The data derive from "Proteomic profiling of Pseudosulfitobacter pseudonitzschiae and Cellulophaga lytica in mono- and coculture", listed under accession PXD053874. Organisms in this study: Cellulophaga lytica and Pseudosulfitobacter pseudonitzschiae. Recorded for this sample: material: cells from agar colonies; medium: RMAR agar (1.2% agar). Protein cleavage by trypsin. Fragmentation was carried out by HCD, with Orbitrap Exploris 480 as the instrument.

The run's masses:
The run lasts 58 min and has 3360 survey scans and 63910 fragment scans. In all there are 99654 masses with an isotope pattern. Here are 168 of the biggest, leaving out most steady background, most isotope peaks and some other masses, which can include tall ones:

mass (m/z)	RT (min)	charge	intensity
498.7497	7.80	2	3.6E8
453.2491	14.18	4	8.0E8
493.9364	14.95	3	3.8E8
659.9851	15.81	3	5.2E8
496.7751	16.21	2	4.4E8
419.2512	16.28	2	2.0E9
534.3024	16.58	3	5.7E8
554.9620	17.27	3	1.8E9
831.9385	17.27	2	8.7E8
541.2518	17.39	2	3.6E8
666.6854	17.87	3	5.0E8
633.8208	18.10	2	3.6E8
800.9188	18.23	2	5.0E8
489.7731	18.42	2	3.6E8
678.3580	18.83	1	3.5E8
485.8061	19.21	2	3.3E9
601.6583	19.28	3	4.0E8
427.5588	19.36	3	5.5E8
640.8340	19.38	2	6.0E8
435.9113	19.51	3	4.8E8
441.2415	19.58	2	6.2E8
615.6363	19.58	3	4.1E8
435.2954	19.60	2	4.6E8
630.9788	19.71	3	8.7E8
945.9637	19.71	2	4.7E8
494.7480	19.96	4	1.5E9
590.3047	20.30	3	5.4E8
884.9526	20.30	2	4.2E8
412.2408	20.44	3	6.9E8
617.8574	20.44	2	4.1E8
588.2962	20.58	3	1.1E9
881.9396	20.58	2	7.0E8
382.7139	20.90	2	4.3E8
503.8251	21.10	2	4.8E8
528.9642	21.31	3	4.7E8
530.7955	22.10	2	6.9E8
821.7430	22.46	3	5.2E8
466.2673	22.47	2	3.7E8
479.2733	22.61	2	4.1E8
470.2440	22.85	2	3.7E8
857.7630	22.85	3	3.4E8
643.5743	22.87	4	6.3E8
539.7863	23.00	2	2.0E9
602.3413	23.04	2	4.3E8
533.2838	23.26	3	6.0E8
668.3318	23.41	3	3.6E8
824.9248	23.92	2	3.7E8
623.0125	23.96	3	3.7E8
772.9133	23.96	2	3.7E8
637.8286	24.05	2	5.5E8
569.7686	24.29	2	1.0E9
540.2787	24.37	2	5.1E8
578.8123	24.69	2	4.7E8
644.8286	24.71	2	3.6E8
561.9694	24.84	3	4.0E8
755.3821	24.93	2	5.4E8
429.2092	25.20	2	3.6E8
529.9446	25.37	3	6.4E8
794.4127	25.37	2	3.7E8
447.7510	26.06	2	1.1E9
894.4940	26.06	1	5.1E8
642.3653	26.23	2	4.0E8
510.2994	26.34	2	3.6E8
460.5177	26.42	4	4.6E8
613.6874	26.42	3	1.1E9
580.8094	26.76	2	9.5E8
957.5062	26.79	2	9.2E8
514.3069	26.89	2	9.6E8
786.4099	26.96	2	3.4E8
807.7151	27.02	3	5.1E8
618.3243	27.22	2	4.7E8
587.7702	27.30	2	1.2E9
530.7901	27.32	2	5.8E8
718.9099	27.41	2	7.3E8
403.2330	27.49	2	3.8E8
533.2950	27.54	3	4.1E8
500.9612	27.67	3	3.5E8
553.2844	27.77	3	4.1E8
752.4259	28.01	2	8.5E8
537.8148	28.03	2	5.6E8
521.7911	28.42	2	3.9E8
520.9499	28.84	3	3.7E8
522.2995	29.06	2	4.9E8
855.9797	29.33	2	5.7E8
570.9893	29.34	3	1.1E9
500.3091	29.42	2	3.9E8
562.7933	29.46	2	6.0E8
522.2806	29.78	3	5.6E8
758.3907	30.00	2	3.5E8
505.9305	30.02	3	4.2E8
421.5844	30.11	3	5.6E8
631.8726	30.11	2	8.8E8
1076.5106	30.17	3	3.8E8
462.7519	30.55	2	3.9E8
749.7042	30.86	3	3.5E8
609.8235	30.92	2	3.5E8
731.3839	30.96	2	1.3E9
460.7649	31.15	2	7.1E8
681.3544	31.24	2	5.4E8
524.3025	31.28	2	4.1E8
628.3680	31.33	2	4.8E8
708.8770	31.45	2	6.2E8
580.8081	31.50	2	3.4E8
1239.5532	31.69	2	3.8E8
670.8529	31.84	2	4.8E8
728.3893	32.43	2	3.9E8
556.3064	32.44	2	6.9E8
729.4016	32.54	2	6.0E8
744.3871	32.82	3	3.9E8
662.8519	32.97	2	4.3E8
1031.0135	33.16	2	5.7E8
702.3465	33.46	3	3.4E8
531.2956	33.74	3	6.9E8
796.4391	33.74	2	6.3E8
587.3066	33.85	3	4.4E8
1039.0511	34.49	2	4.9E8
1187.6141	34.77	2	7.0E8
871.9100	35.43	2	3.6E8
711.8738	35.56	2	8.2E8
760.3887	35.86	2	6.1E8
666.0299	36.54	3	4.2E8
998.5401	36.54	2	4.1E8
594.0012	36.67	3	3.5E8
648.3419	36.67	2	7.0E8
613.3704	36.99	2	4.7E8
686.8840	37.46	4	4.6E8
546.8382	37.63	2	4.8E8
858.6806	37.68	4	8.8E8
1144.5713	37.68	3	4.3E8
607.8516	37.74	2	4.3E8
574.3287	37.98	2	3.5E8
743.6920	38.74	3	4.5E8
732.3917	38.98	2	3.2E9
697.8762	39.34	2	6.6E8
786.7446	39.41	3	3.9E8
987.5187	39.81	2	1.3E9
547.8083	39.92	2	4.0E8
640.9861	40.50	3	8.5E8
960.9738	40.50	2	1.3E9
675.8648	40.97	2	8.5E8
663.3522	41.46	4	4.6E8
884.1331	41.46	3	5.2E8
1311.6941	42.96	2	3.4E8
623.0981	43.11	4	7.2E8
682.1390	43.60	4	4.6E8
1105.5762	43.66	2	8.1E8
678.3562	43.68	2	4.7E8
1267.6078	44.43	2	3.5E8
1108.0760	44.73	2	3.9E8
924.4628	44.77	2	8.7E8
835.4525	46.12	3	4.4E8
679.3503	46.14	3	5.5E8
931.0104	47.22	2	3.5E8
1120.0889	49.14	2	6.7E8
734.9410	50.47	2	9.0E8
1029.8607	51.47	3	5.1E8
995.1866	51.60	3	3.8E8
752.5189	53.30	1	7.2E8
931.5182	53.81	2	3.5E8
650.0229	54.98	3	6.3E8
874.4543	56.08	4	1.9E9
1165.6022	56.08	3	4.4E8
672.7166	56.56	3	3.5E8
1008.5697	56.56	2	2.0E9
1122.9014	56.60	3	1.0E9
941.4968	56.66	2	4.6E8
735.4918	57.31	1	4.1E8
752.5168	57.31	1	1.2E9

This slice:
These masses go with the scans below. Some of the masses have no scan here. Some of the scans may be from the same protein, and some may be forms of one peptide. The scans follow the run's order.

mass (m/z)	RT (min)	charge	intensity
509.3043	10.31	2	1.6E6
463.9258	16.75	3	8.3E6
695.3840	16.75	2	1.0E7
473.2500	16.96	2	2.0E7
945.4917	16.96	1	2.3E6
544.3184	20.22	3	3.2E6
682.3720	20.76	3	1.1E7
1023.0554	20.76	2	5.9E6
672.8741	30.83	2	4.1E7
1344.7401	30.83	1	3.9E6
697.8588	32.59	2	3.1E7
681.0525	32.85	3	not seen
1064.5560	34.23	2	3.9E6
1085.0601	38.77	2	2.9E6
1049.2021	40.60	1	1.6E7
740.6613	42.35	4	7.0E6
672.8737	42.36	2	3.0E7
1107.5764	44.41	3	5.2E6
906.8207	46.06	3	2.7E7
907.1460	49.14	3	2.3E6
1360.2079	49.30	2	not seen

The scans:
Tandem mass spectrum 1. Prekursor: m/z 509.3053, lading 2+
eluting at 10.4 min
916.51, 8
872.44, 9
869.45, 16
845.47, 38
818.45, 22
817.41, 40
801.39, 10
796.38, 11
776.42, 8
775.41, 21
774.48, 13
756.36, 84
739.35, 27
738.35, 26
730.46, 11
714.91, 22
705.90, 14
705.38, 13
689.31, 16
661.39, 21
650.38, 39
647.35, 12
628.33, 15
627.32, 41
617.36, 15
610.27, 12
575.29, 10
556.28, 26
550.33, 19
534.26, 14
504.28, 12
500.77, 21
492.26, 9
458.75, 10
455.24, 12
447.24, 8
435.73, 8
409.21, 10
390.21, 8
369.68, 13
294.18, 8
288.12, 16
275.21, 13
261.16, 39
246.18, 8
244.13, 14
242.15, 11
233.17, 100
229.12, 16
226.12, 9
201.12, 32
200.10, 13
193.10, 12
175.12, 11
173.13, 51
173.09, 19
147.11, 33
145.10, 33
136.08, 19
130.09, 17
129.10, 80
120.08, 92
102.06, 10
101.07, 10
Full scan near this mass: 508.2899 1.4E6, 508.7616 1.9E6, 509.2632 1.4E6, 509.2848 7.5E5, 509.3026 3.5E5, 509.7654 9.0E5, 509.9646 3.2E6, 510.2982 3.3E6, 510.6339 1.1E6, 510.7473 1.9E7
Potential peptides: {"DKIVTTGVGK": 0.45}
Annotated peaks: 129.10 = y(1)-H2O; 130.09 = y(1)-NH3; 147.11 = y(1); 226.12 = b(2)-H2O; 244.13 = b(2); 661.39 = y(7); 774.48 = y(8)
Probably mixed in: TADLINDKK (2+), giving 173.09 = b(2); 275.21 = y(2); 288.12 = b(3); 504.28 = y(4); 617.36 = y(5); 628.33 = b(6); 845.47 = y(7); 916.51 = y(8)

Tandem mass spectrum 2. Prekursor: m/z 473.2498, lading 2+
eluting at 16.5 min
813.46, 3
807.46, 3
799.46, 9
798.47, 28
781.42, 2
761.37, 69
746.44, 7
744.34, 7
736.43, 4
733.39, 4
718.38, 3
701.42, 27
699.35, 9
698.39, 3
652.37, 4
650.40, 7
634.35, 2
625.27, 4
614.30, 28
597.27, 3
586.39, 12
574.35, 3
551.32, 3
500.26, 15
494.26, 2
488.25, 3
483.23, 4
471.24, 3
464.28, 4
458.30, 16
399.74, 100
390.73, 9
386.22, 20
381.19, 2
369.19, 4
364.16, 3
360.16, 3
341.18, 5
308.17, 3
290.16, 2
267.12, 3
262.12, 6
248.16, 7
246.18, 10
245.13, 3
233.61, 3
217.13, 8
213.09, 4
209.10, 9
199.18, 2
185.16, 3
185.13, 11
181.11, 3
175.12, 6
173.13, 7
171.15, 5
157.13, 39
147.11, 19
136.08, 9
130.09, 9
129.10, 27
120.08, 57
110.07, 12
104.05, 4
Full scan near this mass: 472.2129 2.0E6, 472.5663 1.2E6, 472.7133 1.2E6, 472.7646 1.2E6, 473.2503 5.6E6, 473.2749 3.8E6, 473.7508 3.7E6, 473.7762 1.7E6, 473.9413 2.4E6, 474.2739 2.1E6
Potential peptides: {"AIFNNPNR": 0.99}
Annotated peaks: 120.08 = F immonium; 157.13 = a(2); 175.12 = y(1); 185.13 = b(2); 369.19 = y(3)-NH3; 381.19 = y(6)++; 386.22 = y(3); 483.23 = y(4)-NH3; 500.26 = y(4); 597.27 = y(5)-NH3; 614.30 = y(5); 744.34 = y(6)-NH3; 761.37 = y(6)
Probably mixed in: HAVYLDVK (2+), giving 147.11 = y(1); 209.10 = b(2); 246.18 = y(2); 308.17 = b(3); 471.24 = b(4); 699.35 = b(6); 736.43 = y(6); 807.46 = y(7)

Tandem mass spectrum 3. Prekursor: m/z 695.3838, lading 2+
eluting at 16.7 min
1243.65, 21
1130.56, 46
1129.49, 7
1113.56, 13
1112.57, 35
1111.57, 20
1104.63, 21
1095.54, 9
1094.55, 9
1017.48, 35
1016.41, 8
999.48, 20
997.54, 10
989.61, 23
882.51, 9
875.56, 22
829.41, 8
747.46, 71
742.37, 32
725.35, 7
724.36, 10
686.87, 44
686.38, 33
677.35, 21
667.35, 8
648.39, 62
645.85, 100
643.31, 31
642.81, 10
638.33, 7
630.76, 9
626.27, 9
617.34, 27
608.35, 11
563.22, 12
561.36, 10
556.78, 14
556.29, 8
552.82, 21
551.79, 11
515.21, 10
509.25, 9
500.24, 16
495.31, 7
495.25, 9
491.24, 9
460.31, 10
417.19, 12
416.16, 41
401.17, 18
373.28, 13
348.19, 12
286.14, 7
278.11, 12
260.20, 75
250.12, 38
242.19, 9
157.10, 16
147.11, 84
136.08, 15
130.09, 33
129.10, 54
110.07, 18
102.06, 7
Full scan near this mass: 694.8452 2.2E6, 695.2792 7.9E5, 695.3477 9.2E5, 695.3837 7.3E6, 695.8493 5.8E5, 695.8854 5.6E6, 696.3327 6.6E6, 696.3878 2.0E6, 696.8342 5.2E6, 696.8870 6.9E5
Potential peptides: {"VGEDNKVSTSIIK": 0.99}
Annotated peaks: 102.06 = E immonium; 129.10 = a(2); 130.09 = y(1)-NH3; 147.11 = y(1); 157.10 = b(2); 242.19 = y(2)-H2O; 260.20 = y(2); 286.14 = b(3); 373.28 = y(3); 401.17 = b(4); 460.31 = y(4); 500.24 = b(10)-H2O++; 509.25 = b(10)++; 515.21 = b(5); 552.82 = y(10)++; 556.78 = b(11)-H2O++; 561.36 = y(5); 617.34 = y(11)++; 626.27 = b(6)-NH3; 643.31 = b(6); 645.85 = y(12)++; 648.39 = y(6); 686.38 = p-H2O++; 686.87 = p-NH3++; 724.36 = b(7)-H2O; 725.35 = b(7)-NH3; 742.37 = b(7); 747.46 = y(7); 829.41 = b(8); 875.56 = y(8); 989.61 = y(9); 999.48 = b(10)-H2O; 1017.48 = b(10); 1104.63 = y(10); 1112.57 = b(11)-H2O; 1130.56 = b(11); 1243.65 = b(12)

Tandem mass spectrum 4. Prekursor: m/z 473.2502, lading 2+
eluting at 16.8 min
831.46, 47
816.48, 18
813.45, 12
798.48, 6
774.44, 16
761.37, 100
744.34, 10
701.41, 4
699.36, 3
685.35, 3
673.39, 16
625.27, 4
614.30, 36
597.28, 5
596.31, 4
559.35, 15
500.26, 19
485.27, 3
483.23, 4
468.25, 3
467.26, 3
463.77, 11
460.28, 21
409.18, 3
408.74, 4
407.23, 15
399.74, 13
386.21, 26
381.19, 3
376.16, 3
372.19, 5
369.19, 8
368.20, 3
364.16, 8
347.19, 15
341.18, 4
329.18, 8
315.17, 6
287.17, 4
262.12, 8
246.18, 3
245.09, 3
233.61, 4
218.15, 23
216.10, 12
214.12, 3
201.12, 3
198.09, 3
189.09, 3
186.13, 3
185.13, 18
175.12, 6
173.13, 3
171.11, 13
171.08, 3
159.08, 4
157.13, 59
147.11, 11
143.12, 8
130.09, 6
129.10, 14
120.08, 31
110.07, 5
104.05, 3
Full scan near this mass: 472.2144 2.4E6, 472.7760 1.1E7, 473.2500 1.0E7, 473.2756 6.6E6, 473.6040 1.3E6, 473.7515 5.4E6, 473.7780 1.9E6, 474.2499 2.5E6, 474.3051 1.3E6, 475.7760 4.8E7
The same precursor as scan 2 and at about the same time. Shared peaks include that scan's b(2), y(1), y(3), y(4), y(5), y(6) and y(6)++.
Potential peptides: {"AIFNNPNR": 0.99}
Annotated peaks: 120.08 = F immonium; 157.13 = a(2); 175.12 = y(1); 185.13 = b(2); 262.12 = internal FN; 369.19 = y(3)-NH3; 376.16 = internal FNN; 381.19 = y(6)++; 386.21 = y(3); 483.23 = y(4)-NH3; 500.26 = y(4); 614.30 = y(5); 744.34 = y(6)-NH3; 761.37 = y(6)
Probably mixed in: LGTNVIEAK (2+), giving 147.11 = y(1); 171.11 = b(2); 218.15 = y(2); 347.19 = y(3); 460.28 = y(4); 485.27 = b(5); 559.35 = y(5); 673.39 = y(6); 774.44 = y(7); 831.46 = y(8)

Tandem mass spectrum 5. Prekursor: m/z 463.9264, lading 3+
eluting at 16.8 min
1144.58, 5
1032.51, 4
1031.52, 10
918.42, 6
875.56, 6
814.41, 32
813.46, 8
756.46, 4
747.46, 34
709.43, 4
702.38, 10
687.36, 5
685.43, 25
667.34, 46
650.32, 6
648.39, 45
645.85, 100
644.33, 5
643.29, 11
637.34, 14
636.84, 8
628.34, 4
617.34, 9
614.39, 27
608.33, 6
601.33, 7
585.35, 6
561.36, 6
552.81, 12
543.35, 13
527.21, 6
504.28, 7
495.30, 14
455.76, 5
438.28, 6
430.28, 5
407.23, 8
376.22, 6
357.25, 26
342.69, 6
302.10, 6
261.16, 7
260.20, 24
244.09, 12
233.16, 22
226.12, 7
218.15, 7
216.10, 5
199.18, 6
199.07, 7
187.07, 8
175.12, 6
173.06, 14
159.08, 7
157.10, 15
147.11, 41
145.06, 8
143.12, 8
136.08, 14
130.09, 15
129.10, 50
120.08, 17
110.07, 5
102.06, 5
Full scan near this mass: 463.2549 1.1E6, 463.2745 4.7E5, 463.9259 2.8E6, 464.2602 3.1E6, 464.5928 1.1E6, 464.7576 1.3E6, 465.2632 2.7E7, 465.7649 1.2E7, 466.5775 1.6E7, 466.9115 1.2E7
Same neutral mass as scan 3, in a different charge state and at about the same time. Recurring here: that scan's y(2), y(5), y(6), y(7), y(8), y(10)++, y(11)++ and y(12)++.
Potential peptides: {"VGEDNKVSTSIIK": 0.99}
Annotated peaks: 102.06 = E immonium; 129.10 = a(2); 130.09 = y(1)-NH3; 147.11 = y(1); 157.10 = b(2); 159.08 = internal GE-CO; 187.07 = internal GE; 260.20 = y(2); 302.10 = internal GED; 438.28 = y(8)++; 495.30 = y(9)++; 543.35 = y(5)-H2O; 552.81 = y(10)++; 561.36 = y(5); 608.33 = y(11)-H2O++; 617.34 = y(11)++; 636.84 = y(12)-H2O++; 637.34 = y(12)-NH3++; 645.85 = y(12)++; 648.39 = y(6); 747.46 = y(7); 875.56 = y(8)

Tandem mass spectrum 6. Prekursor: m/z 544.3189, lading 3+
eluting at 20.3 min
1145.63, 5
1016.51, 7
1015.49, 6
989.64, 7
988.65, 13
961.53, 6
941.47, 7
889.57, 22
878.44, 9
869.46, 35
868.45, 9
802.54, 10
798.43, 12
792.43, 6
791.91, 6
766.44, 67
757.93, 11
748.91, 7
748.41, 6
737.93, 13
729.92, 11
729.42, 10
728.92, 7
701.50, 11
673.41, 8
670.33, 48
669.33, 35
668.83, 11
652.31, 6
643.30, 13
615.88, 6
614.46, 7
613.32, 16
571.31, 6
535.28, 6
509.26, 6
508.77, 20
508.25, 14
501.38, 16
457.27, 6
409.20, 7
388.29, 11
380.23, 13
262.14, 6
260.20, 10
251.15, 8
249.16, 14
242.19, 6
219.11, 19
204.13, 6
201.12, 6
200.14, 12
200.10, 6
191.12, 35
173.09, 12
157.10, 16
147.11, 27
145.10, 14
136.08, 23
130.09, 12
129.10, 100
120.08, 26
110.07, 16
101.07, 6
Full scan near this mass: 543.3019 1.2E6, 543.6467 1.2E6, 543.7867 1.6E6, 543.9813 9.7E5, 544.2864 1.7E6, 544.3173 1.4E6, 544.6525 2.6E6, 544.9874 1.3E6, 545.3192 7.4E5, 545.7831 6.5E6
Relative to scan 5, the neutral mass is about 241.18 Da heavier. The peaks in common include that scan's b(2), y(1) and y(2). Shifted by that mass, divided by the ion's charge: that scan's y(5) to 802.54 (y(7) here), y(6) to 889.57 (y(8) here), y(10)++ to 673.41 (y(12)++ here), y(11)++ to 737.93 (y(13)++ here), y(12)++ to 766.44 (y(14)++ here).
Potential peptides: {"VGEDNKVSTSIIKIK": 0.99}
Annotated peaks: 129.10 = a(2); 130.09 = y(1)-NH3; 147.11 = y(1); 157.10 = b(2); 201.12 = internal SI; 242.19 = y(2)-H2O; 260.20 = y(2); 388.29 = y(3); 501.38 = y(4); 613.32 = b(12)-H2O++; 614.46 = y(5); 643.30 = b(6); 673.41 = y(12)++; 701.50 = y(6); 728.92 = y(13)-H2O++; 729.42 = y(13)-H2O++ iso1; 729.92 = y(13)-H2O++ iso2; 737.93 = y(13)++; 757.93 = y(14)-NH3++; 766.44 = y(14)++; 802.54 = y(7); 889.57 = y(8)

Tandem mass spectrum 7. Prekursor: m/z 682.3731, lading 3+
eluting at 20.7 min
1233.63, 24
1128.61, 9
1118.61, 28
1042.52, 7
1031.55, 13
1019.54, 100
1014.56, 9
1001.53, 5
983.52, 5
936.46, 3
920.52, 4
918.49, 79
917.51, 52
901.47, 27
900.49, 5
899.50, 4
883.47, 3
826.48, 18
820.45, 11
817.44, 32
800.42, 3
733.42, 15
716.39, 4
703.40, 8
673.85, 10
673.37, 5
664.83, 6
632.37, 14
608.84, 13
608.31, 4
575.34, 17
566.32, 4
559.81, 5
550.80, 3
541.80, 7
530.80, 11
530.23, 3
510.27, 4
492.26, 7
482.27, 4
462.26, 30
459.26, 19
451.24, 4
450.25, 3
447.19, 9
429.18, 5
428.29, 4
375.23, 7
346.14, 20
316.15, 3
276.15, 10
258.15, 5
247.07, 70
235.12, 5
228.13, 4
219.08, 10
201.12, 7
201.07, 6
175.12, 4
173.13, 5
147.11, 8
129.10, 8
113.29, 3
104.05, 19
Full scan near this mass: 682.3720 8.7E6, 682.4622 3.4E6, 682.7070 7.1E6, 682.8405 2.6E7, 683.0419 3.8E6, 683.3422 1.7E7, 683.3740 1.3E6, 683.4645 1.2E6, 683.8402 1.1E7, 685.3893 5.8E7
Potential peptides: {"GKIQTSTGQINPSTGTVSLR": 0.99}
Annotated peaks: 175.12 = y(1); 258.15 = internal GTV; 375.23 = y(3); 450.25 = y(9)-H2O++; 451.24 = b(9)++; 459.26 = y(9)++; 575.34 = y(5); 632.37 = y(6); 716.39 = b(7); 733.42 = y(7); 820.45 = y(8); 883.47 = b(9)-H2O; 899.50 = y(9)-H2O; 900.49 = y(9)-NH3; 901.47 = b(9); 917.51 = y(9); 1014.56 = b(10); 1031.55 = y(10); 1128.61 = b(11)
Probably mixed in: MDVTTNQISVEK (2+), giving 147.11 = y(1); 247.07 = b(2); 276.15 = y(2); 346.14 = b(3); 447.19 = b(4); 462.26 = y(4); 703.40 = y(6); 817.44 = y(7); 918.49 = y(8); 1019.54 = y(9); 1118.61 = y(10); 1233.63 = y(11)

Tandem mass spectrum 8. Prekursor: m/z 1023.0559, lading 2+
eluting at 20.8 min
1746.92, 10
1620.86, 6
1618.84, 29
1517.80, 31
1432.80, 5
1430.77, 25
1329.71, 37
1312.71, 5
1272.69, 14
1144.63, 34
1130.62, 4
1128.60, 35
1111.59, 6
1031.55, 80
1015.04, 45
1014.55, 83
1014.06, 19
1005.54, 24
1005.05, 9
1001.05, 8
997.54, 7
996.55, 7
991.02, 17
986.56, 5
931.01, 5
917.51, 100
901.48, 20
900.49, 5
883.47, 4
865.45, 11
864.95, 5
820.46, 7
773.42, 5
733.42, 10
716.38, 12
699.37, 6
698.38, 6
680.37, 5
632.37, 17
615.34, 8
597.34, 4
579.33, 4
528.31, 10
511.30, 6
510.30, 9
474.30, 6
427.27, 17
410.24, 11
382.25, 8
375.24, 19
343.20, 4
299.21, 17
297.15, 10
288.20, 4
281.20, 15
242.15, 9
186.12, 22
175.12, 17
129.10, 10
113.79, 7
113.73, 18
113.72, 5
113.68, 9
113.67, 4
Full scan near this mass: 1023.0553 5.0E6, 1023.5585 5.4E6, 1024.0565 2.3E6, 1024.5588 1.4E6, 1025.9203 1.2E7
Same neutral mass as scan 7, at another charge and at about the same time. The peaks in common include that scan's b(11), y(1), y(3), y(6), y(7), y(8), y(9) and y(10).
Potential peptides: {"GKIQTSTGQINPSTGTVSLR": 0.99}
Annotated peaks: 175.12 = y(1); 186.12 = b(2); 242.15 = internal IQ; 281.20 = b(3)-H2O; 288.20 = y(2); 299.21 = b(3); 343.20 = internal IQT; 375.24 = y(3); 410.24 = b(4)-NH3; 427.27 = b(4); 474.30 = y(4); 510.30 = b(5)-H2O; 528.31 = b(5); 597.34 = b(6)-H2O; 615.34 = b(6); 632.37 = y(6); 698.38 = b(7)-H2O; 699.37 = b(7)-NH3; 733.42 = y(7); 773.42 = b(8); 820.46 = y(8); 864.95 = y(17)-H2O++; 883.47 = b(9)-H2O; 900.49 = y(9)-NH3; 901.48 = b(9); 917.51 = y(9); 986.56 = a(10); 996.55 = b(10)-H2O; 997.54 = b(10)-NH3; 1014.06 = p-H2O++; 1014.55 = b(10); 1031.55 = y(10); 1111.59 = b(11)-NH3; 1128.60 = b(11); 1144.63 = y(11); 1272.69 = y(12); 1329.71 = y(13); 1430.77 = y(14); 1517.80 = y(15); 1618.84 = y(16)

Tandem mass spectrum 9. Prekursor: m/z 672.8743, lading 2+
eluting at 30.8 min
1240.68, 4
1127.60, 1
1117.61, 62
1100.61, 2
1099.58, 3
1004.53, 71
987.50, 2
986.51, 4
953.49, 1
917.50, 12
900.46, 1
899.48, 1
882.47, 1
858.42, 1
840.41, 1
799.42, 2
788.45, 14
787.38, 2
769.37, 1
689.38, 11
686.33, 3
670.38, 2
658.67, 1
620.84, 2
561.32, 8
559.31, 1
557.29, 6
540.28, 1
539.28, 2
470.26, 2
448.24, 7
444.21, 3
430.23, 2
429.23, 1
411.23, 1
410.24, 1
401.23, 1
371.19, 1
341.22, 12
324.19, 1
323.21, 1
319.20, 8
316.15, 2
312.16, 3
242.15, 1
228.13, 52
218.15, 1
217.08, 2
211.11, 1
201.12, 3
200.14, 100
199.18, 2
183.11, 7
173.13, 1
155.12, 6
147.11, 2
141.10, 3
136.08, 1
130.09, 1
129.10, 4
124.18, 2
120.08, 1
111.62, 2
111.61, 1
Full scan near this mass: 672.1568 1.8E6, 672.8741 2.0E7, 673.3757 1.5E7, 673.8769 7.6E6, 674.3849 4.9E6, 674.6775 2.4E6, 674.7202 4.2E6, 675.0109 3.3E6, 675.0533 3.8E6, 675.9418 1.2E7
Potential peptides: {"NIISEVQLETAK": 0.99}
Annotated peaks: 129.10 = y(1)-H2O; 130.09 = y(1)-NH3; 147.11 = y(1); 200.14 = a(2); 201.12 = y(2)-NH3; 211.11 = b(2)-NH3; 217.08 = internal SE; 218.15 = y(2); 228.13 = b(2); 242.15 = internal QL; 316.15 = internal SEV; 319.20 = y(3); 323.21 = b(3)-H2O; 324.19 = b(3)-NH3; 341.22 = b(3); 371.19 = internal QLE; 410.24 = b(4)-H2O; 411.23 = b(4)-NH3; 429.23 = internal ISEV; 430.23 = y(4)-H2O; 444.21 = internal SEVQ; 448.24 = y(4); 470.26 = internal EVQL; 539.28 = b(5)-H2O; 557.29 = b(5); 559.31 = y(10)++; 561.32 = y(5); 689.38 = y(6); 788.45 = y(7); 899.48 = y(8)-H2O; 900.46 = y(8)-NH3; 917.50 = y(8); 986.51 = y(9)-H2O; 987.50 = y(9)-NH3; 1004.53 = y(9); 1117.61 = y(10); 1127.60 = b(10)

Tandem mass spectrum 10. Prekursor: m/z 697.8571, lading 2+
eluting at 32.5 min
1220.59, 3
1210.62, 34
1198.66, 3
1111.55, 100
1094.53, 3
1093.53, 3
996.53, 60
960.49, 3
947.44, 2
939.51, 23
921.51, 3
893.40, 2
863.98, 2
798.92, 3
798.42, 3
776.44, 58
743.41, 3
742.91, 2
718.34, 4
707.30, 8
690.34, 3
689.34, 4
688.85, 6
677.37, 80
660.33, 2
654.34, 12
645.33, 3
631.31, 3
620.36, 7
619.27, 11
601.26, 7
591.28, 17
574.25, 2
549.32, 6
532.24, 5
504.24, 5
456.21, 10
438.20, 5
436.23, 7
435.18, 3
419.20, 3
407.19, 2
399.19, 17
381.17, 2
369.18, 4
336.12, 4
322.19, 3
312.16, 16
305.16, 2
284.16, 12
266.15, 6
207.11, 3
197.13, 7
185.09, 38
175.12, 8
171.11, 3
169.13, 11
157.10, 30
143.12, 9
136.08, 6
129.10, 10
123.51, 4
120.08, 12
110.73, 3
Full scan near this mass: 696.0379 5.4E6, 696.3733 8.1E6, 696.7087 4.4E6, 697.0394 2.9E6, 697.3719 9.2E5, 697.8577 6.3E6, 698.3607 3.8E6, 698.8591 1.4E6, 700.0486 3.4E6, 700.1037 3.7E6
Potential peptides: {"SPVDGYVGAINFR": 0.99}
Annotated peaks: 120.08 = F immonium; 136.08 = Y immonium; 157.10 = a(2); 169.13 = internal PV-CO; 175.12 = y(1); 185.09 = b(2); 197.13 = internal PV; 266.15 = b(3)-H2O; 284.16 = b(3); 305.16 = y(2)-NH3; 312.16 = internal PVD; 322.19 = y(2); 336.12 = internal DGY; 369.18 = internal PVDG; 381.17 = b(4)-H2O; 399.19 = b(4); 419.20 = y(3)-NH3; 435.18 = internal VDGY; 436.23 = y(3); 438.20 = b(5)-H2O; 456.21 = b(5); 549.32 = y(4); 591.28 = a(6); 601.26 = b(6)-H2O; 619.27 = b(6); 631.31 = internal PVDGYV; 654.34 = y(12)++; 677.37 = y(6); 688.85 = p-H2O++; 689.34 = p-NH3++; 718.34 = b(7); 776.44 = y(7); 939.51 = y(8); 996.53 = y(9); 1093.53 = y(10)-H2O; 1094.53 = y(10)-NH3; 1111.55 = y(10); 1210.62 = y(11); 1220.59 = b(12)

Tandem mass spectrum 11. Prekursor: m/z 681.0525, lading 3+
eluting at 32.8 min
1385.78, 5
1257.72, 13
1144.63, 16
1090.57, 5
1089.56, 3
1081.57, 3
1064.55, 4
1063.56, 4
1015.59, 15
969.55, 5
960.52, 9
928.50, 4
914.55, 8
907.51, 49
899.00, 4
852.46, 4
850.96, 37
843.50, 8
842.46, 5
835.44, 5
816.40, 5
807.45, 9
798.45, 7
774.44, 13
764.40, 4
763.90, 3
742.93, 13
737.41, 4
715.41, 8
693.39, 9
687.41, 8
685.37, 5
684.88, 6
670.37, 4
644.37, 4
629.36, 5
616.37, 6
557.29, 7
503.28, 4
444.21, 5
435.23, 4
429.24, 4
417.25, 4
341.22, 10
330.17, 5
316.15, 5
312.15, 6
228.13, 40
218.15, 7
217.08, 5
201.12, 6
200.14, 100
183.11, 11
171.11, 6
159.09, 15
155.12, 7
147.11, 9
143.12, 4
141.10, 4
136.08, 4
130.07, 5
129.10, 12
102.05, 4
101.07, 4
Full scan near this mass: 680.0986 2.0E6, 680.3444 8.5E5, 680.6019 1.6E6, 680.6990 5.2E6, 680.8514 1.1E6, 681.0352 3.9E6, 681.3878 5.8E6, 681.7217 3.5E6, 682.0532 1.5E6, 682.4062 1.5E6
Against scan 9, the neutral mass is about 696.40 Da heavier. The peaks in common include scan 9's b(2), b(3), b(5), y(1) and y(2). Shifted by that mass, divided by the ion's charge: scan 9's y(3) to 1015.59 (y(10) here), y(4) to 1144.63 (y(11) here), y(5) to 1257.72 (y(12) here), y(6) to 1385.78 (y(13) here), y(10)++ to 907.51 (y(17)++ here).
Potential peptides: {"NIISEVQLETAKANLAQAK": 0.99}
Annotated peaks: 101.07 = Q immonium; 102.05 = E immonium; 129.10 = y(1)-H2O; 147.11 = y(1); 200.14 = a(2); 201.12 = y(2)-NH3; 217.08 = internal SE; 218.15 = y(2); 228.13 = b(2); 312.15 = internal ISE-H2O; 316.15 = internal SEV; 330.17 = internal ISE; 341.22 = b(3); 417.25 = y(4); 429.24 = internal ISEV; 444.21 = internal SEVQ; 557.29 = b(5); 629.36 = y(12)++; 644.37 = y(6); 684.88 = y(13)-NH3++; 693.39 = y(13)++; 715.41 = y(7); 742.93 = y(14)++; 798.45 = y(15)-H2O++; 807.45 = y(15)++; 843.50 = y(8); 850.96 = y(16)++; 907.51 = y(17)++; 914.55 = y(9); 1015.59 = y(10); 1144.63 = y(11); 1257.72 = y(12); 1385.78 = y(13)

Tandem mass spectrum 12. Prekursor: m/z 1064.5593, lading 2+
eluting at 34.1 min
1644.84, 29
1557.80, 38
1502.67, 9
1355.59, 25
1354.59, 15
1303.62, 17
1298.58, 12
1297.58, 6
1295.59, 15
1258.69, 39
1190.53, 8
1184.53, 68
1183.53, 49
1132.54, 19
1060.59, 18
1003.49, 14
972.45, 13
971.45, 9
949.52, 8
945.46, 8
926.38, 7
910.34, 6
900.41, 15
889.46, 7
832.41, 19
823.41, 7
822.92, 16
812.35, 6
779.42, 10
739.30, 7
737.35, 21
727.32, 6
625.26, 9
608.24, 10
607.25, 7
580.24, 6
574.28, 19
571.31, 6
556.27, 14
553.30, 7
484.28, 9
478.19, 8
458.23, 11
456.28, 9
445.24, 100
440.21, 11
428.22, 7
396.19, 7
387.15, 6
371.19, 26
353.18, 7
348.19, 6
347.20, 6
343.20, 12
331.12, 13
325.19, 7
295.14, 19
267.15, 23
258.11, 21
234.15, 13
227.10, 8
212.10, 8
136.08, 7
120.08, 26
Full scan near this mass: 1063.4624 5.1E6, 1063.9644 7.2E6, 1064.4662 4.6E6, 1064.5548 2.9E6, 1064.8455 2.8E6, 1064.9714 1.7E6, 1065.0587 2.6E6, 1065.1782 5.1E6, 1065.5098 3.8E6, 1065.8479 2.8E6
Potential peptides: {"EGALISPSDPTPLTTVSDISK": 0.90}
Annotated peaks: 234.15 = y(2); 258.11 = b(3); 343.20 = a(4); 353.18 = b(4)-H2O; 371.19 = b(4); 387.15 = internal SPSD; 456.28 = a(5); 484.28 = b(5); 553.30 = b(6)-H2O; 571.31 = b(6); 822.92 = y(16)++; 1060.59 = y(10); 1258.69 = y(12); 1557.80 = y(15); 1644.84 = y(16)
Probably mixed in: FFTNDFGNPDAYYEPNSK (2+), giving 295.14 = b(2); 348.19 = y(3); 396.19 = b(3); 445.24 = y(4); 574.28 = y(5); 625.26 = b(5); 737.35 = y(6); 900.41 = y(7); 971.45 = y(8); 1183.53 = y(10); 1297.58 = y(11); 1354.59 = y(12)

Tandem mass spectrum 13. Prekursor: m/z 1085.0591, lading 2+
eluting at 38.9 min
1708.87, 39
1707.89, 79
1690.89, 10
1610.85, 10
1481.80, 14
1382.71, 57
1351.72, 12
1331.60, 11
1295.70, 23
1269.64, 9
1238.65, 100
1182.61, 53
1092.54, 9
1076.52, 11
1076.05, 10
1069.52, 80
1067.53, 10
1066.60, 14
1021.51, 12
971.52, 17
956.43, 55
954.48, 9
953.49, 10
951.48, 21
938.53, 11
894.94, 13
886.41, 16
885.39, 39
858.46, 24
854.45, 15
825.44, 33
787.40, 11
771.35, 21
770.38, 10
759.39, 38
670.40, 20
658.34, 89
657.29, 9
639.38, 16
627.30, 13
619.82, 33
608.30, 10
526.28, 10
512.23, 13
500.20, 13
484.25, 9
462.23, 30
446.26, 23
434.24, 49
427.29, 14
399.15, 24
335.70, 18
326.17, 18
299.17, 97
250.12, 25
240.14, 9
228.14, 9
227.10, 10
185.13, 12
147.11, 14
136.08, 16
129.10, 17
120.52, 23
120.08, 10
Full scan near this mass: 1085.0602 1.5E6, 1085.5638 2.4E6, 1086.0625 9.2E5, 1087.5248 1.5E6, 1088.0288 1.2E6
Potential peptides: {"LANYPEVSLILANGSTYSEK": 0.99}
Annotated peaks: 129.10 = y(1)-H2O; 136.08 = Y immonium; 147.11 = y(1); 185.13 = b(2); 227.10 = internal PE; 299.17 = b(3); 326.17 = internal PEV; 427.29 = internal SLIL; 434.24 = a(4); 462.23 = b(4); 627.30 = y(5); 639.38 = internal PEVSLI; 770.38 = b(7)-NH3; 771.35 = y(7); 787.40 = b(7); 854.45 = y(16)++; 885.39 = y(8); 956.43 = y(9); 1069.52 = y(10); 1076.05 = p-H2O++; 1182.61 = y(11); 1295.70 = y(12); 1382.71 = y(13); 1481.80 = y(14); 1610.85 = y(15); 1707.89 = y(16)

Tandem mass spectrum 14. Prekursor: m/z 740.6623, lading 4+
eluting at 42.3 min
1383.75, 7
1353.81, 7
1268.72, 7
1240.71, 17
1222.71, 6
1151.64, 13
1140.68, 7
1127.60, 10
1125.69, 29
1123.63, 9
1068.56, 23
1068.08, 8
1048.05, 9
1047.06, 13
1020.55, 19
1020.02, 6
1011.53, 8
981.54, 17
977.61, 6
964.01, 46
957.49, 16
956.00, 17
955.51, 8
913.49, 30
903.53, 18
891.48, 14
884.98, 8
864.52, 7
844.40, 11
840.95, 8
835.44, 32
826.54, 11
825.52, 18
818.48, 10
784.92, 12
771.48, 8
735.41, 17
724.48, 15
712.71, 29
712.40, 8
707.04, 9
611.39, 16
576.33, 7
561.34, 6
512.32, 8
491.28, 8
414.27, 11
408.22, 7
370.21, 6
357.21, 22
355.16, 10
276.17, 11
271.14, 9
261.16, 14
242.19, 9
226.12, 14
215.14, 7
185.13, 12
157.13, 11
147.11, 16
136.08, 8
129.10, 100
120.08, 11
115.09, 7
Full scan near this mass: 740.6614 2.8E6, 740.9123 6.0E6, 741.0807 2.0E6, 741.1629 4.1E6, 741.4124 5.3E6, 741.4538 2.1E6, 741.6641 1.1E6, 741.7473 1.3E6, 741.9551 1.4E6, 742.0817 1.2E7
Potential peptides: {"LKNGVVITPQETSFDDAIKPIATLFKN": 0.90}
Annotated peaks: 120.08 = F immonium; 242.19 = b(2); 261.16 = y(2); 271.14 = internal NGV; 355.16 = internal PQE; 408.22 = y(3); 512.32 = b(5); 611.39 = b(6); 724.48 = b(7); 825.52 = b(8); 903.53 = y(8); 955.51 = y(17)++; 956.00 = b(18)-H2O++; 1020.55 = b(19)-NH3++
Probably mixed in: KSELEEQLLGLYEKFPAVK (3+), giving 147.11 = y(1); 414.27 = y(4); 561.34 = y(5); 818.48 = y(7); 844.40 = b(7); 957.49 = b(8); 981.54 = y(8); 1127.60 = b(10); 1151.64 = y(10)

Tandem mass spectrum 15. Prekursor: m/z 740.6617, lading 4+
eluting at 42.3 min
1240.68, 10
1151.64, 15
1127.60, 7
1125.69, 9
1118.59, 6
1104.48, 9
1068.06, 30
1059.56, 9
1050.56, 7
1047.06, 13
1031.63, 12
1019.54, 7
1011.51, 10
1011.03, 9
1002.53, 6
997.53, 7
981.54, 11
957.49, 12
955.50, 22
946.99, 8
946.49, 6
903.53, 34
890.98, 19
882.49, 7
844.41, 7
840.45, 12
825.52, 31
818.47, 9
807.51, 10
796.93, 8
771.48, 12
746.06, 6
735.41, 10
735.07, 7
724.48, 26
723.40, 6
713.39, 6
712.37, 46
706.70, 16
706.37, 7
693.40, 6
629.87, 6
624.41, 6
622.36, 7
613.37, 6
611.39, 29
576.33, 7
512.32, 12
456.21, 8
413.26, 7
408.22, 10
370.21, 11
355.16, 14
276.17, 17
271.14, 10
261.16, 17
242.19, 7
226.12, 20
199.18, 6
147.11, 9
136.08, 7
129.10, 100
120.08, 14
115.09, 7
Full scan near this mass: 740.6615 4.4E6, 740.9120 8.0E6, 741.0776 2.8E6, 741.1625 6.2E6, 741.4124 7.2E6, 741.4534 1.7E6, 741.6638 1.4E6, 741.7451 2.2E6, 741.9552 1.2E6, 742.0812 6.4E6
Same precursor as scan 14 and at about the same time. Recurring here: scan 14's b(5), b(6), b(7), b(8), y(2), y(3), y(8) and y(17)++.
Potential peptides: {"LKNGVVITPQETSFDDAIKPIATLFKN": 0.99}
Annotated peaks: 120.08 = F immonium; 226.12 = internal PQ; 242.19 = b(2); 261.16 = y(2); 271.14 = internal NGV; 276.17 = internal FK; 355.16 = internal PQE; 370.21 = internal NGVV; 408.22 = y(3); 413.26 = b(8)++; 456.21 = internal TPQE; 512.32 = b(5); 611.39 = b(6); 622.36 = y(5); 693.40 = y(6); 712.37 = y(19)+++; 723.40 = y(13)++; 724.48 = b(7); 746.06 = y(20)+++; 796.93 = y(14)++; 807.51 = b(8)-H2O; 825.52 = b(8); 840.45 = y(15)++; 890.98 = y(16)++; 903.53 = y(8); 946.49 = y(17)-H2O++; 946.99 = y(17)-NH3++; 955.50 = y(17)++; 1011.03 = y(18)-NH3++; 1019.54 = y(18)++; 1031.63 = y(9); 1059.56 = y(19)-NH3++; 1068.06 = y(19)++; 1118.59 = y(20)++
Probably mixed in: KSELEEQLLGLYEKFPAVK (3+), giving 147.11 = y(1); 844.41 = b(7); 957.49 = b(8); 981.54 = y(8); 1240.68 = b(11)

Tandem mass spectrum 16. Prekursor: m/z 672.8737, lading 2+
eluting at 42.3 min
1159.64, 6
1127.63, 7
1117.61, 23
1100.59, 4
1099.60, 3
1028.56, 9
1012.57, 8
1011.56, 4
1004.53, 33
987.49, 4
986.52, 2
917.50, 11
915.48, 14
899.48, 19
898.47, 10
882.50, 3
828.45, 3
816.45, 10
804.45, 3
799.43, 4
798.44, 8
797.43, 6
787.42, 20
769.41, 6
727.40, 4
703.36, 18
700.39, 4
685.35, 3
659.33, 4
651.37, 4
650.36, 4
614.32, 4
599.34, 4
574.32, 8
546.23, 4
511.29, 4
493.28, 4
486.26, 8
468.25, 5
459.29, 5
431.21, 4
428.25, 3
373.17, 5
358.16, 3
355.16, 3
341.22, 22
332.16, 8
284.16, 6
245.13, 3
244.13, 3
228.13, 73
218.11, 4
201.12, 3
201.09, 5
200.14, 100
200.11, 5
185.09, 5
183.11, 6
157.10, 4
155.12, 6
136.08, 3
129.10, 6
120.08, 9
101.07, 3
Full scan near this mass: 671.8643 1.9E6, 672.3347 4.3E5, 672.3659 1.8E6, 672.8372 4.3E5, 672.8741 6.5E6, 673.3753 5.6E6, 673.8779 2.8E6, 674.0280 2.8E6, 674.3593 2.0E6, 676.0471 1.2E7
The same precursor as scan 9, but 12 min later. Recurring here: that scan's b(2), b(3), y(8), y(9) and y(10).
Potential peptides: {"NIISEVQLETAK": 0.90}
Annotated peaks: 101.07 = Q immonium; 129.10 = y(1)-H2O; 200.14 = a(2); 201.12 = y(2)-NH3; 228.13 = b(2); 341.22 = b(3); 428.25 = b(4); 431.21 = y(4)-NH3; 899.48 = y(8)-H2O; 917.50 = y(8); 986.52 = y(9)-H2O; 987.49 = y(9)-NH3; 1004.53 = y(9); 1099.60 = y(10)-H2O; 1100.59 = y(10)-H2O iso1; 1117.61 = y(10)

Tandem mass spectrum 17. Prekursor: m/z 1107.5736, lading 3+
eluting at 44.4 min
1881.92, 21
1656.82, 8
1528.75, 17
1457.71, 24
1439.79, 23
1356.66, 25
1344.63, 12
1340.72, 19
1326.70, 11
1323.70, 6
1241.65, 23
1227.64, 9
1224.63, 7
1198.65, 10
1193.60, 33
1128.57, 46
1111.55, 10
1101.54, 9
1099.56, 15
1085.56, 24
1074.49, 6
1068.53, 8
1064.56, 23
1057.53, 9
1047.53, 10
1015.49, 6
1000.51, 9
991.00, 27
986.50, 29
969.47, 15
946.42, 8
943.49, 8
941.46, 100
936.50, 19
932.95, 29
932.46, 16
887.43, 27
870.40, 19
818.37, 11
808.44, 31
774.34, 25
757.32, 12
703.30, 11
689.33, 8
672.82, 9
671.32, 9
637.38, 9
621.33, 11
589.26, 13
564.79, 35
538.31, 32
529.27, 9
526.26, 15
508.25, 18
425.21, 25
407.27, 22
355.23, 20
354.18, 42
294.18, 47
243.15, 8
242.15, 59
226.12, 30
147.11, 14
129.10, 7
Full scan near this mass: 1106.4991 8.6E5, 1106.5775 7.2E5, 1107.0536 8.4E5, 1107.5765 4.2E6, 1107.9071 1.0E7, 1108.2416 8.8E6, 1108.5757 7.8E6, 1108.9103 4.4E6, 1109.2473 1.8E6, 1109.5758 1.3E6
Potential peptides: {"IQIPNTFENAIVVPQQATYEQQGNVMIFK": 0.99}
Annotated peaks: 129.10 = y(1)-H2O; 147.11 = y(1); 226.12 = internal PQ; 242.15 = b(2); 294.18 = y(2); 354.18 = internal PQQ; 355.23 = b(3); 407.27 = y(3); 425.21 = internal PQQA; 526.26 = internal PQQAT; 538.31 = y(4); 589.26 = internal PNTFE; 637.38 = y(5); 689.33 = internal PQQATY; 703.30 = internal PNTFEN; 808.44 = y(7); 932.46 = y(16)-H2O++; 932.95 = y(16)-NH3++; 936.50 = y(8); 941.46 = y(16)++; 943.49 = b(8); 991.00 = y(17)++; 1047.53 = y(9)-NH3; 1057.53 = b(9); 1064.56 = y(9); 1111.55 = b(10)-NH3; 1128.57 = b(10); 1193.60 = y(10); 1224.63 = b(11)-NH3; 1241.65 = b(11); 1323.70 = b(12)-NH3; 1340.72 = b(12); 1356.66 = y(11); 1439.79 = b(13); 1457.71 = y(12); 1528.75 = y(13); 1656.82 = y(14); 1881.92 = y(16)

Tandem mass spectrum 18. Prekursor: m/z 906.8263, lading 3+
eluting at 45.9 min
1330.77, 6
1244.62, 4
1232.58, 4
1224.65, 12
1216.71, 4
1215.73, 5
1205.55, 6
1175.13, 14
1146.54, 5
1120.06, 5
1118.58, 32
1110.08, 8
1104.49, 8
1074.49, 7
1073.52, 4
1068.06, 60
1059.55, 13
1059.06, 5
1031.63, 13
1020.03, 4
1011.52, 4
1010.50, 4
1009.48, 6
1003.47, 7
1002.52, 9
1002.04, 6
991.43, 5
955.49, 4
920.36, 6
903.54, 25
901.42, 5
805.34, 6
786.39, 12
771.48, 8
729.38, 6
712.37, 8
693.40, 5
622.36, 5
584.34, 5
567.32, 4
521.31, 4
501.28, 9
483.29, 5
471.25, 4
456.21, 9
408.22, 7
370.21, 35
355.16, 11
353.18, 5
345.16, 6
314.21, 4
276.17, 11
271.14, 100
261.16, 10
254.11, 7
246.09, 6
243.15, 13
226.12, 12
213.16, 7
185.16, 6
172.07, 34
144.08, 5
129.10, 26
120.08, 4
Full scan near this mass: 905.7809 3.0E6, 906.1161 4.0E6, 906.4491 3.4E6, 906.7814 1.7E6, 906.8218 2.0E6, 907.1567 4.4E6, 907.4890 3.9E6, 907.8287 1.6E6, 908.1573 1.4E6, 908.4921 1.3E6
Relative to scan 15, the neutral mass is about 241.16 Da lighter. Recurring here: scan 15's y(3), y(5), y(6), y(8), y(9), y(17)++, y(19)++ and y(20)++.
Potential peptides: {"NGVVITPQETSFDDAIKPIATLFKN": 0.90}
Annotated peaks: 120.08 = F immonium; 144.08 = a(2); 172.07 = b(2); 185.16 = internal VI-CO; 213.16 = internal VI; 226.12 = internal PQ; 243.15 = a(3); 254.11 = b(3)-NH3; 261.16 = y(2); 271.14 = b(3); 276.17 = internal FK; 314.21 = internal VIT; 353.18 = b(4)-NH3; 355.16 = internal PQE; 370.21 = b(4); 408.22 = y(3); 456.21 = internal TPQE; 483.29 = b(5); 521.31 = y(4); 567.32 = b(6)-NH3; 584.34 = b(6); 622.36 = y(5); 693.40 = y(6); 903.54 = y(8); 955.49 = y(17)++; 1031.63 = y(9); 1059.06 = y(19)-H2O++; 1059.55 = y(19)-NH3++; 1068.06 = y(19)++; 1110.08 = y(20)-NH3++; 1118.58 = y(20)++; 1175.13 = y(21)++; 1215.73 = y(11); 1224.65 = y(22)++; 1330.77 = y(12)
Probably mixed in: NMVTGAAQMDGAILVVAATDGPMPQTR (3+), giving 246.09 = b(2); 345.16 = b(3); 501.28 = y(4); 729.38 = y(6); 786.39 = y(7); 901.42 = y(8)

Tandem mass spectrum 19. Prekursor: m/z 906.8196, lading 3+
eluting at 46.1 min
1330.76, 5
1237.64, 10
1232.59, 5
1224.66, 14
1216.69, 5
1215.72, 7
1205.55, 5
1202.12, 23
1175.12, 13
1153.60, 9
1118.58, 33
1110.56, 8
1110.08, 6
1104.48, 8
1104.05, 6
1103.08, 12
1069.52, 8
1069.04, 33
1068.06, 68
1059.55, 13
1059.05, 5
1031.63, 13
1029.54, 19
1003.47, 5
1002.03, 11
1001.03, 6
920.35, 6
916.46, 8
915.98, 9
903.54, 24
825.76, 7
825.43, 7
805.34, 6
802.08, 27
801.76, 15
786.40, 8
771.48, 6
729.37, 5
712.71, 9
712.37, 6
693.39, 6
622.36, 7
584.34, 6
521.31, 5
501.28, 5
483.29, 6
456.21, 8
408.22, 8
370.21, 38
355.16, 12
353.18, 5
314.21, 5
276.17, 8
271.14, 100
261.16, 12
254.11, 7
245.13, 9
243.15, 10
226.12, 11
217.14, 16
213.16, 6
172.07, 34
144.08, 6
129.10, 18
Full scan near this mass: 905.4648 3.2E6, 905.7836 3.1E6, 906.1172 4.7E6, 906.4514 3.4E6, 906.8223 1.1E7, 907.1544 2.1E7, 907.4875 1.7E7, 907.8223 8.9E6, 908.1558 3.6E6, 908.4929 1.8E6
Same precursor as scan 18 and at about the same time. Shared peaks include scan 18's y(8), y(9), y(11), y(12), y(19)++, y(20)++, y(21)++ and y(22)++.
Potential peptides: {"NGVVITPQETSFDDAIKPIATLFKN": 0.99}
Annotated peaks: 144.08 = a(2); 172.07 = b(2); 213.16 = internal VI; 226.12 = internal PQ; 243.15 = a(3); 254.11 = b(3)-NH3; 261.16 = y(2); 271.14 = b(3); 276.17 = internal FK; 314.21 = internal VIT; 353.18 = b(4)-NH3; 355.16 = internal PQE; 370.21 = b(4); 408.22 = y(3); 456.21 = internal TPQE; 483.29 = b(5); 521.31 = y(4); 584.34 = b(6); 622.36 = y(5); 693.39 = y(6); 903.54 = y(8); 1031.63 = y(9); 1059.05 = y(19)-H2O++; 1059.55 = y(19)-NH3++; 1068.06 = y(19)++; 1110.08 = y(20)-NH3++; 1118.58 = y(20)++; 1175.12 = y(21)++; 1215.72 = y(11); 1224.66 = y(22)++; 1330.76 = y(12)

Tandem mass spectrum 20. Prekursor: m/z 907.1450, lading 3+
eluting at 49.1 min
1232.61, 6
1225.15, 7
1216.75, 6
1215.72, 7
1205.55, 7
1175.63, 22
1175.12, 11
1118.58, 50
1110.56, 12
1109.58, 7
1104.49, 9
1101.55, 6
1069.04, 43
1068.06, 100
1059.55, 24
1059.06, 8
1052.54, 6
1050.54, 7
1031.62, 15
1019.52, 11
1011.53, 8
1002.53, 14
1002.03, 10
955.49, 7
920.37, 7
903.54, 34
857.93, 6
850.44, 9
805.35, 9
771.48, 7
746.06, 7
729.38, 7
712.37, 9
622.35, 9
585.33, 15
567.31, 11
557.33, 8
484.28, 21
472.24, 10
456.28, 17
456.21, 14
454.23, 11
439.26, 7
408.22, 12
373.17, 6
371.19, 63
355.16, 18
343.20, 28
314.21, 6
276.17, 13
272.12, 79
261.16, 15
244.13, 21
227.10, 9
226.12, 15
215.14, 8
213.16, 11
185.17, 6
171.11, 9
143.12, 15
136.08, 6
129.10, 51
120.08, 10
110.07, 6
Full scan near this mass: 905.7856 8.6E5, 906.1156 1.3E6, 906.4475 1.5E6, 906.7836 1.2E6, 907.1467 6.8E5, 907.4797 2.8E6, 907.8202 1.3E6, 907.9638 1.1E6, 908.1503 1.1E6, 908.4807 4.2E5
Relative to scan 18, this peptide measures about 0.96 Da heavier. The peaks in common include scan 18's y(5), y(8), y(9), y(11), y(17)++, y(19)++, y(20)++ and y(21)++.
Potential peptides: {"N(deam)GVVITPQETSFDDAIKPIATLFKN": 0.95}
Annotated peaks: 120.08 = F immonium; 185.17 = internal VI-CO; 213.16 = internal VI; 215.14 = internal IT; 226.12 = internal PQ; 244.13 = a(3); 261.16 = y(2); 272.12 = b(3); 276.17 = internal FK; 314.21 = internal VIT; 343.20 = a(4); 355.16 = internal PQE; 371.19 = b(4); 408.22 = y(3); 456.21 = internal TPQE; 456.28 = a(5); 484.28 = b(5); 557.33 = a(6); 567.31 = b(6)-H2O; 585.33 = b(6); 622.35 = y(5); 903.54 = y(8); 955.49 = y(17)++; 1019.52 = y(18)++; 1031.62 = y(9); 1059.06 = y(19)-H2O++; 1059.55 = y(19)-NH3++; 1068.06 = y(19)++; 1109.58 = y(20)-H2O++; 1118.58 = y(20)++; 1175.12 = y(21)++; 1175.63 = y(21)++ iso1; 1215.72 = y(11)

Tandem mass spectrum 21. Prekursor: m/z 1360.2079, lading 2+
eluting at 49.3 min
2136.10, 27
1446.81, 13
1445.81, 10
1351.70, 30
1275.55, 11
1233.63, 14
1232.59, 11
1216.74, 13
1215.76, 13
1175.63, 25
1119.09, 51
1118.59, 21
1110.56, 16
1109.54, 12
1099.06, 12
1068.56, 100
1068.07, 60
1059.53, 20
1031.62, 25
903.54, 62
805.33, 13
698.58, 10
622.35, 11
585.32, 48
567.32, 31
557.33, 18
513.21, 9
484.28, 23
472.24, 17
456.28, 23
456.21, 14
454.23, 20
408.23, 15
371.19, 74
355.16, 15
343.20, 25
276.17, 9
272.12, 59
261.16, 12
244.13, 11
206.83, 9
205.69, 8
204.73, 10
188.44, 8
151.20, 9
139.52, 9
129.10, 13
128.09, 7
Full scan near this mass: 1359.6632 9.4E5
The same neutral mass as scan 20, at another charge and at about the same time. Shared peaks include scan 20's b(6), y(2), y(3), y(5), y(8), y(9), y(19)++ and y(20)++.
Potential peptides: {"N(deam)GVVITPQETSFDDAIKPIATLFKN": 0.90}
Annotated peaks: 244.13 = a(3); 261.16 = y(2); 272.12 = b(3); 276.17 = internal FK; 343.20 = a(4); 355.16 = internal PQE; 371.19 = b(4); 408.23 = y(3); 456.21 = internal TPQE; 456.28 = a(5); 484.28 = b(5); 557.33 = a(6); 567.32 = b(6)-H2O; 585.32 = b(6); 622.35 = y(5); 903.54 = y(8); 1031.62 = y(9); 1059.53 = y(19)-NH3++; 1068.07 = y(19)++; 1109.54 = b(11)-H2O; 1110.56 = b(11)-H2O iso1; 1118.59 = y(20)++; 1119.09 = y(20)++ iso1; 1215.76 = y(11); 1351.70 = p-NH3++; 1445.81 = y(13); 1446.81 = y(13) iso1

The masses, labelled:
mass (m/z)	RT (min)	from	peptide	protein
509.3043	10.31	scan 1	DKIVTTGVGK (only a guess)	Efflux transporter, RND family, MFP subunit (F0RGW4), if the peptide is right
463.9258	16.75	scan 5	VGEDNKVSTSIIK	Efflux transporter, RND family, MFP subunit (F0RGW4)
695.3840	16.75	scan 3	VGEDNKVSTSIIK	Efflux transporter, RND family, MFP subunit (F0RGW4)
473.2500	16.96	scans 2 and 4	AIFNNPNR	Efflux transporter, RND family, MFP subunit (F0RGW4)
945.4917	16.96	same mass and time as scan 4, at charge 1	AIFNNPNR	Efflux transporter, RND family, MFP subunit (F0RGW4)
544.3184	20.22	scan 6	VGEDNKVSTSIIKIK	Efflux transporter, RND family, MFP subunit (F0RGW4)
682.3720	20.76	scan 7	GKIQTSTGQINPSTGTVSLR	Efflux transporter, RND family, MFP subunit (F0RGW4)
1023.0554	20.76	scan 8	GKIQTSTGQINPSTGTVSLR	Efflux transporter, RND family, MFP subunit (F0RGW4)
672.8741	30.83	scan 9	NIISEVQLETAK	Efflux transporter, RND family, MFP subunit (F0RGW4)
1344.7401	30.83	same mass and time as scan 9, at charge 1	NIISEVQLETAK	Efflux transporter, RND family, MFP subunit (F0RGW4)
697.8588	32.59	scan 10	SPVDGYVGAINFR	Efflux transporter, RND family, MFP subunit (F0RGW4)
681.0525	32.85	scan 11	NIISEVQLETAKANLAQAK	Efflux transporter, RND family, MFP subunit (F0RGW4)
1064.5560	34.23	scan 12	EGALISPSDPTPLTTVSDISK	Efflux transporter, RND family, MFP subunit (F0RGW4)
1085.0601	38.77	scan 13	LANYPEVSLILANGSTYSEK	Efflux transporter, RND family, MFP subunit (F0RGW4)
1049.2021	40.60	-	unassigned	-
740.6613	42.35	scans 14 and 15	LKNGVVITPQETSFDDAIKPIATLFKN	Efflux transporter, RND family, MFP subunit (F0RGW4)
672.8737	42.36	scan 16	NIISEVQLETAK	Efflux transporter, RND family, MFP subunit (F0RGW4)
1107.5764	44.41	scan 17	IQIPNTFENAIVVPQQATYEQQGNVMIFK	Efflux transporter, RND family, MFP subunit (F0RGW4)
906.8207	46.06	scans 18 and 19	NGVVITPQETSFDDAIKPIATLFKN	Efflux transporter, RND family, MFP subunit (F0RGW4)
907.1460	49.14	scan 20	N(deam)GVVITPQETSFDDAIKPIATLFKN	Efflux transporter, RND family, MFP subunit (F0RGW4)
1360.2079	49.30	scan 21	N(deam)GVVITPQETSFDDAIKPIATLFKN	Efflux transporter, RND family, MFP subunit (F0RGW4)

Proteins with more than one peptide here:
- Scans 2, 3, 4, 5, 6, 7, 8, 9, 10, 11, 12, 13, 14, 15, 16, 17, 18, 19, 20 and 21: 12 peptides of Efflux transporter, RND family, MFP subunit (Celly_2349, F0RGW4). These scans cover residues 127-145, 162-195, 223-270, 280-323 and 350-376 of its 376 residues. Scan 1 may belong here too.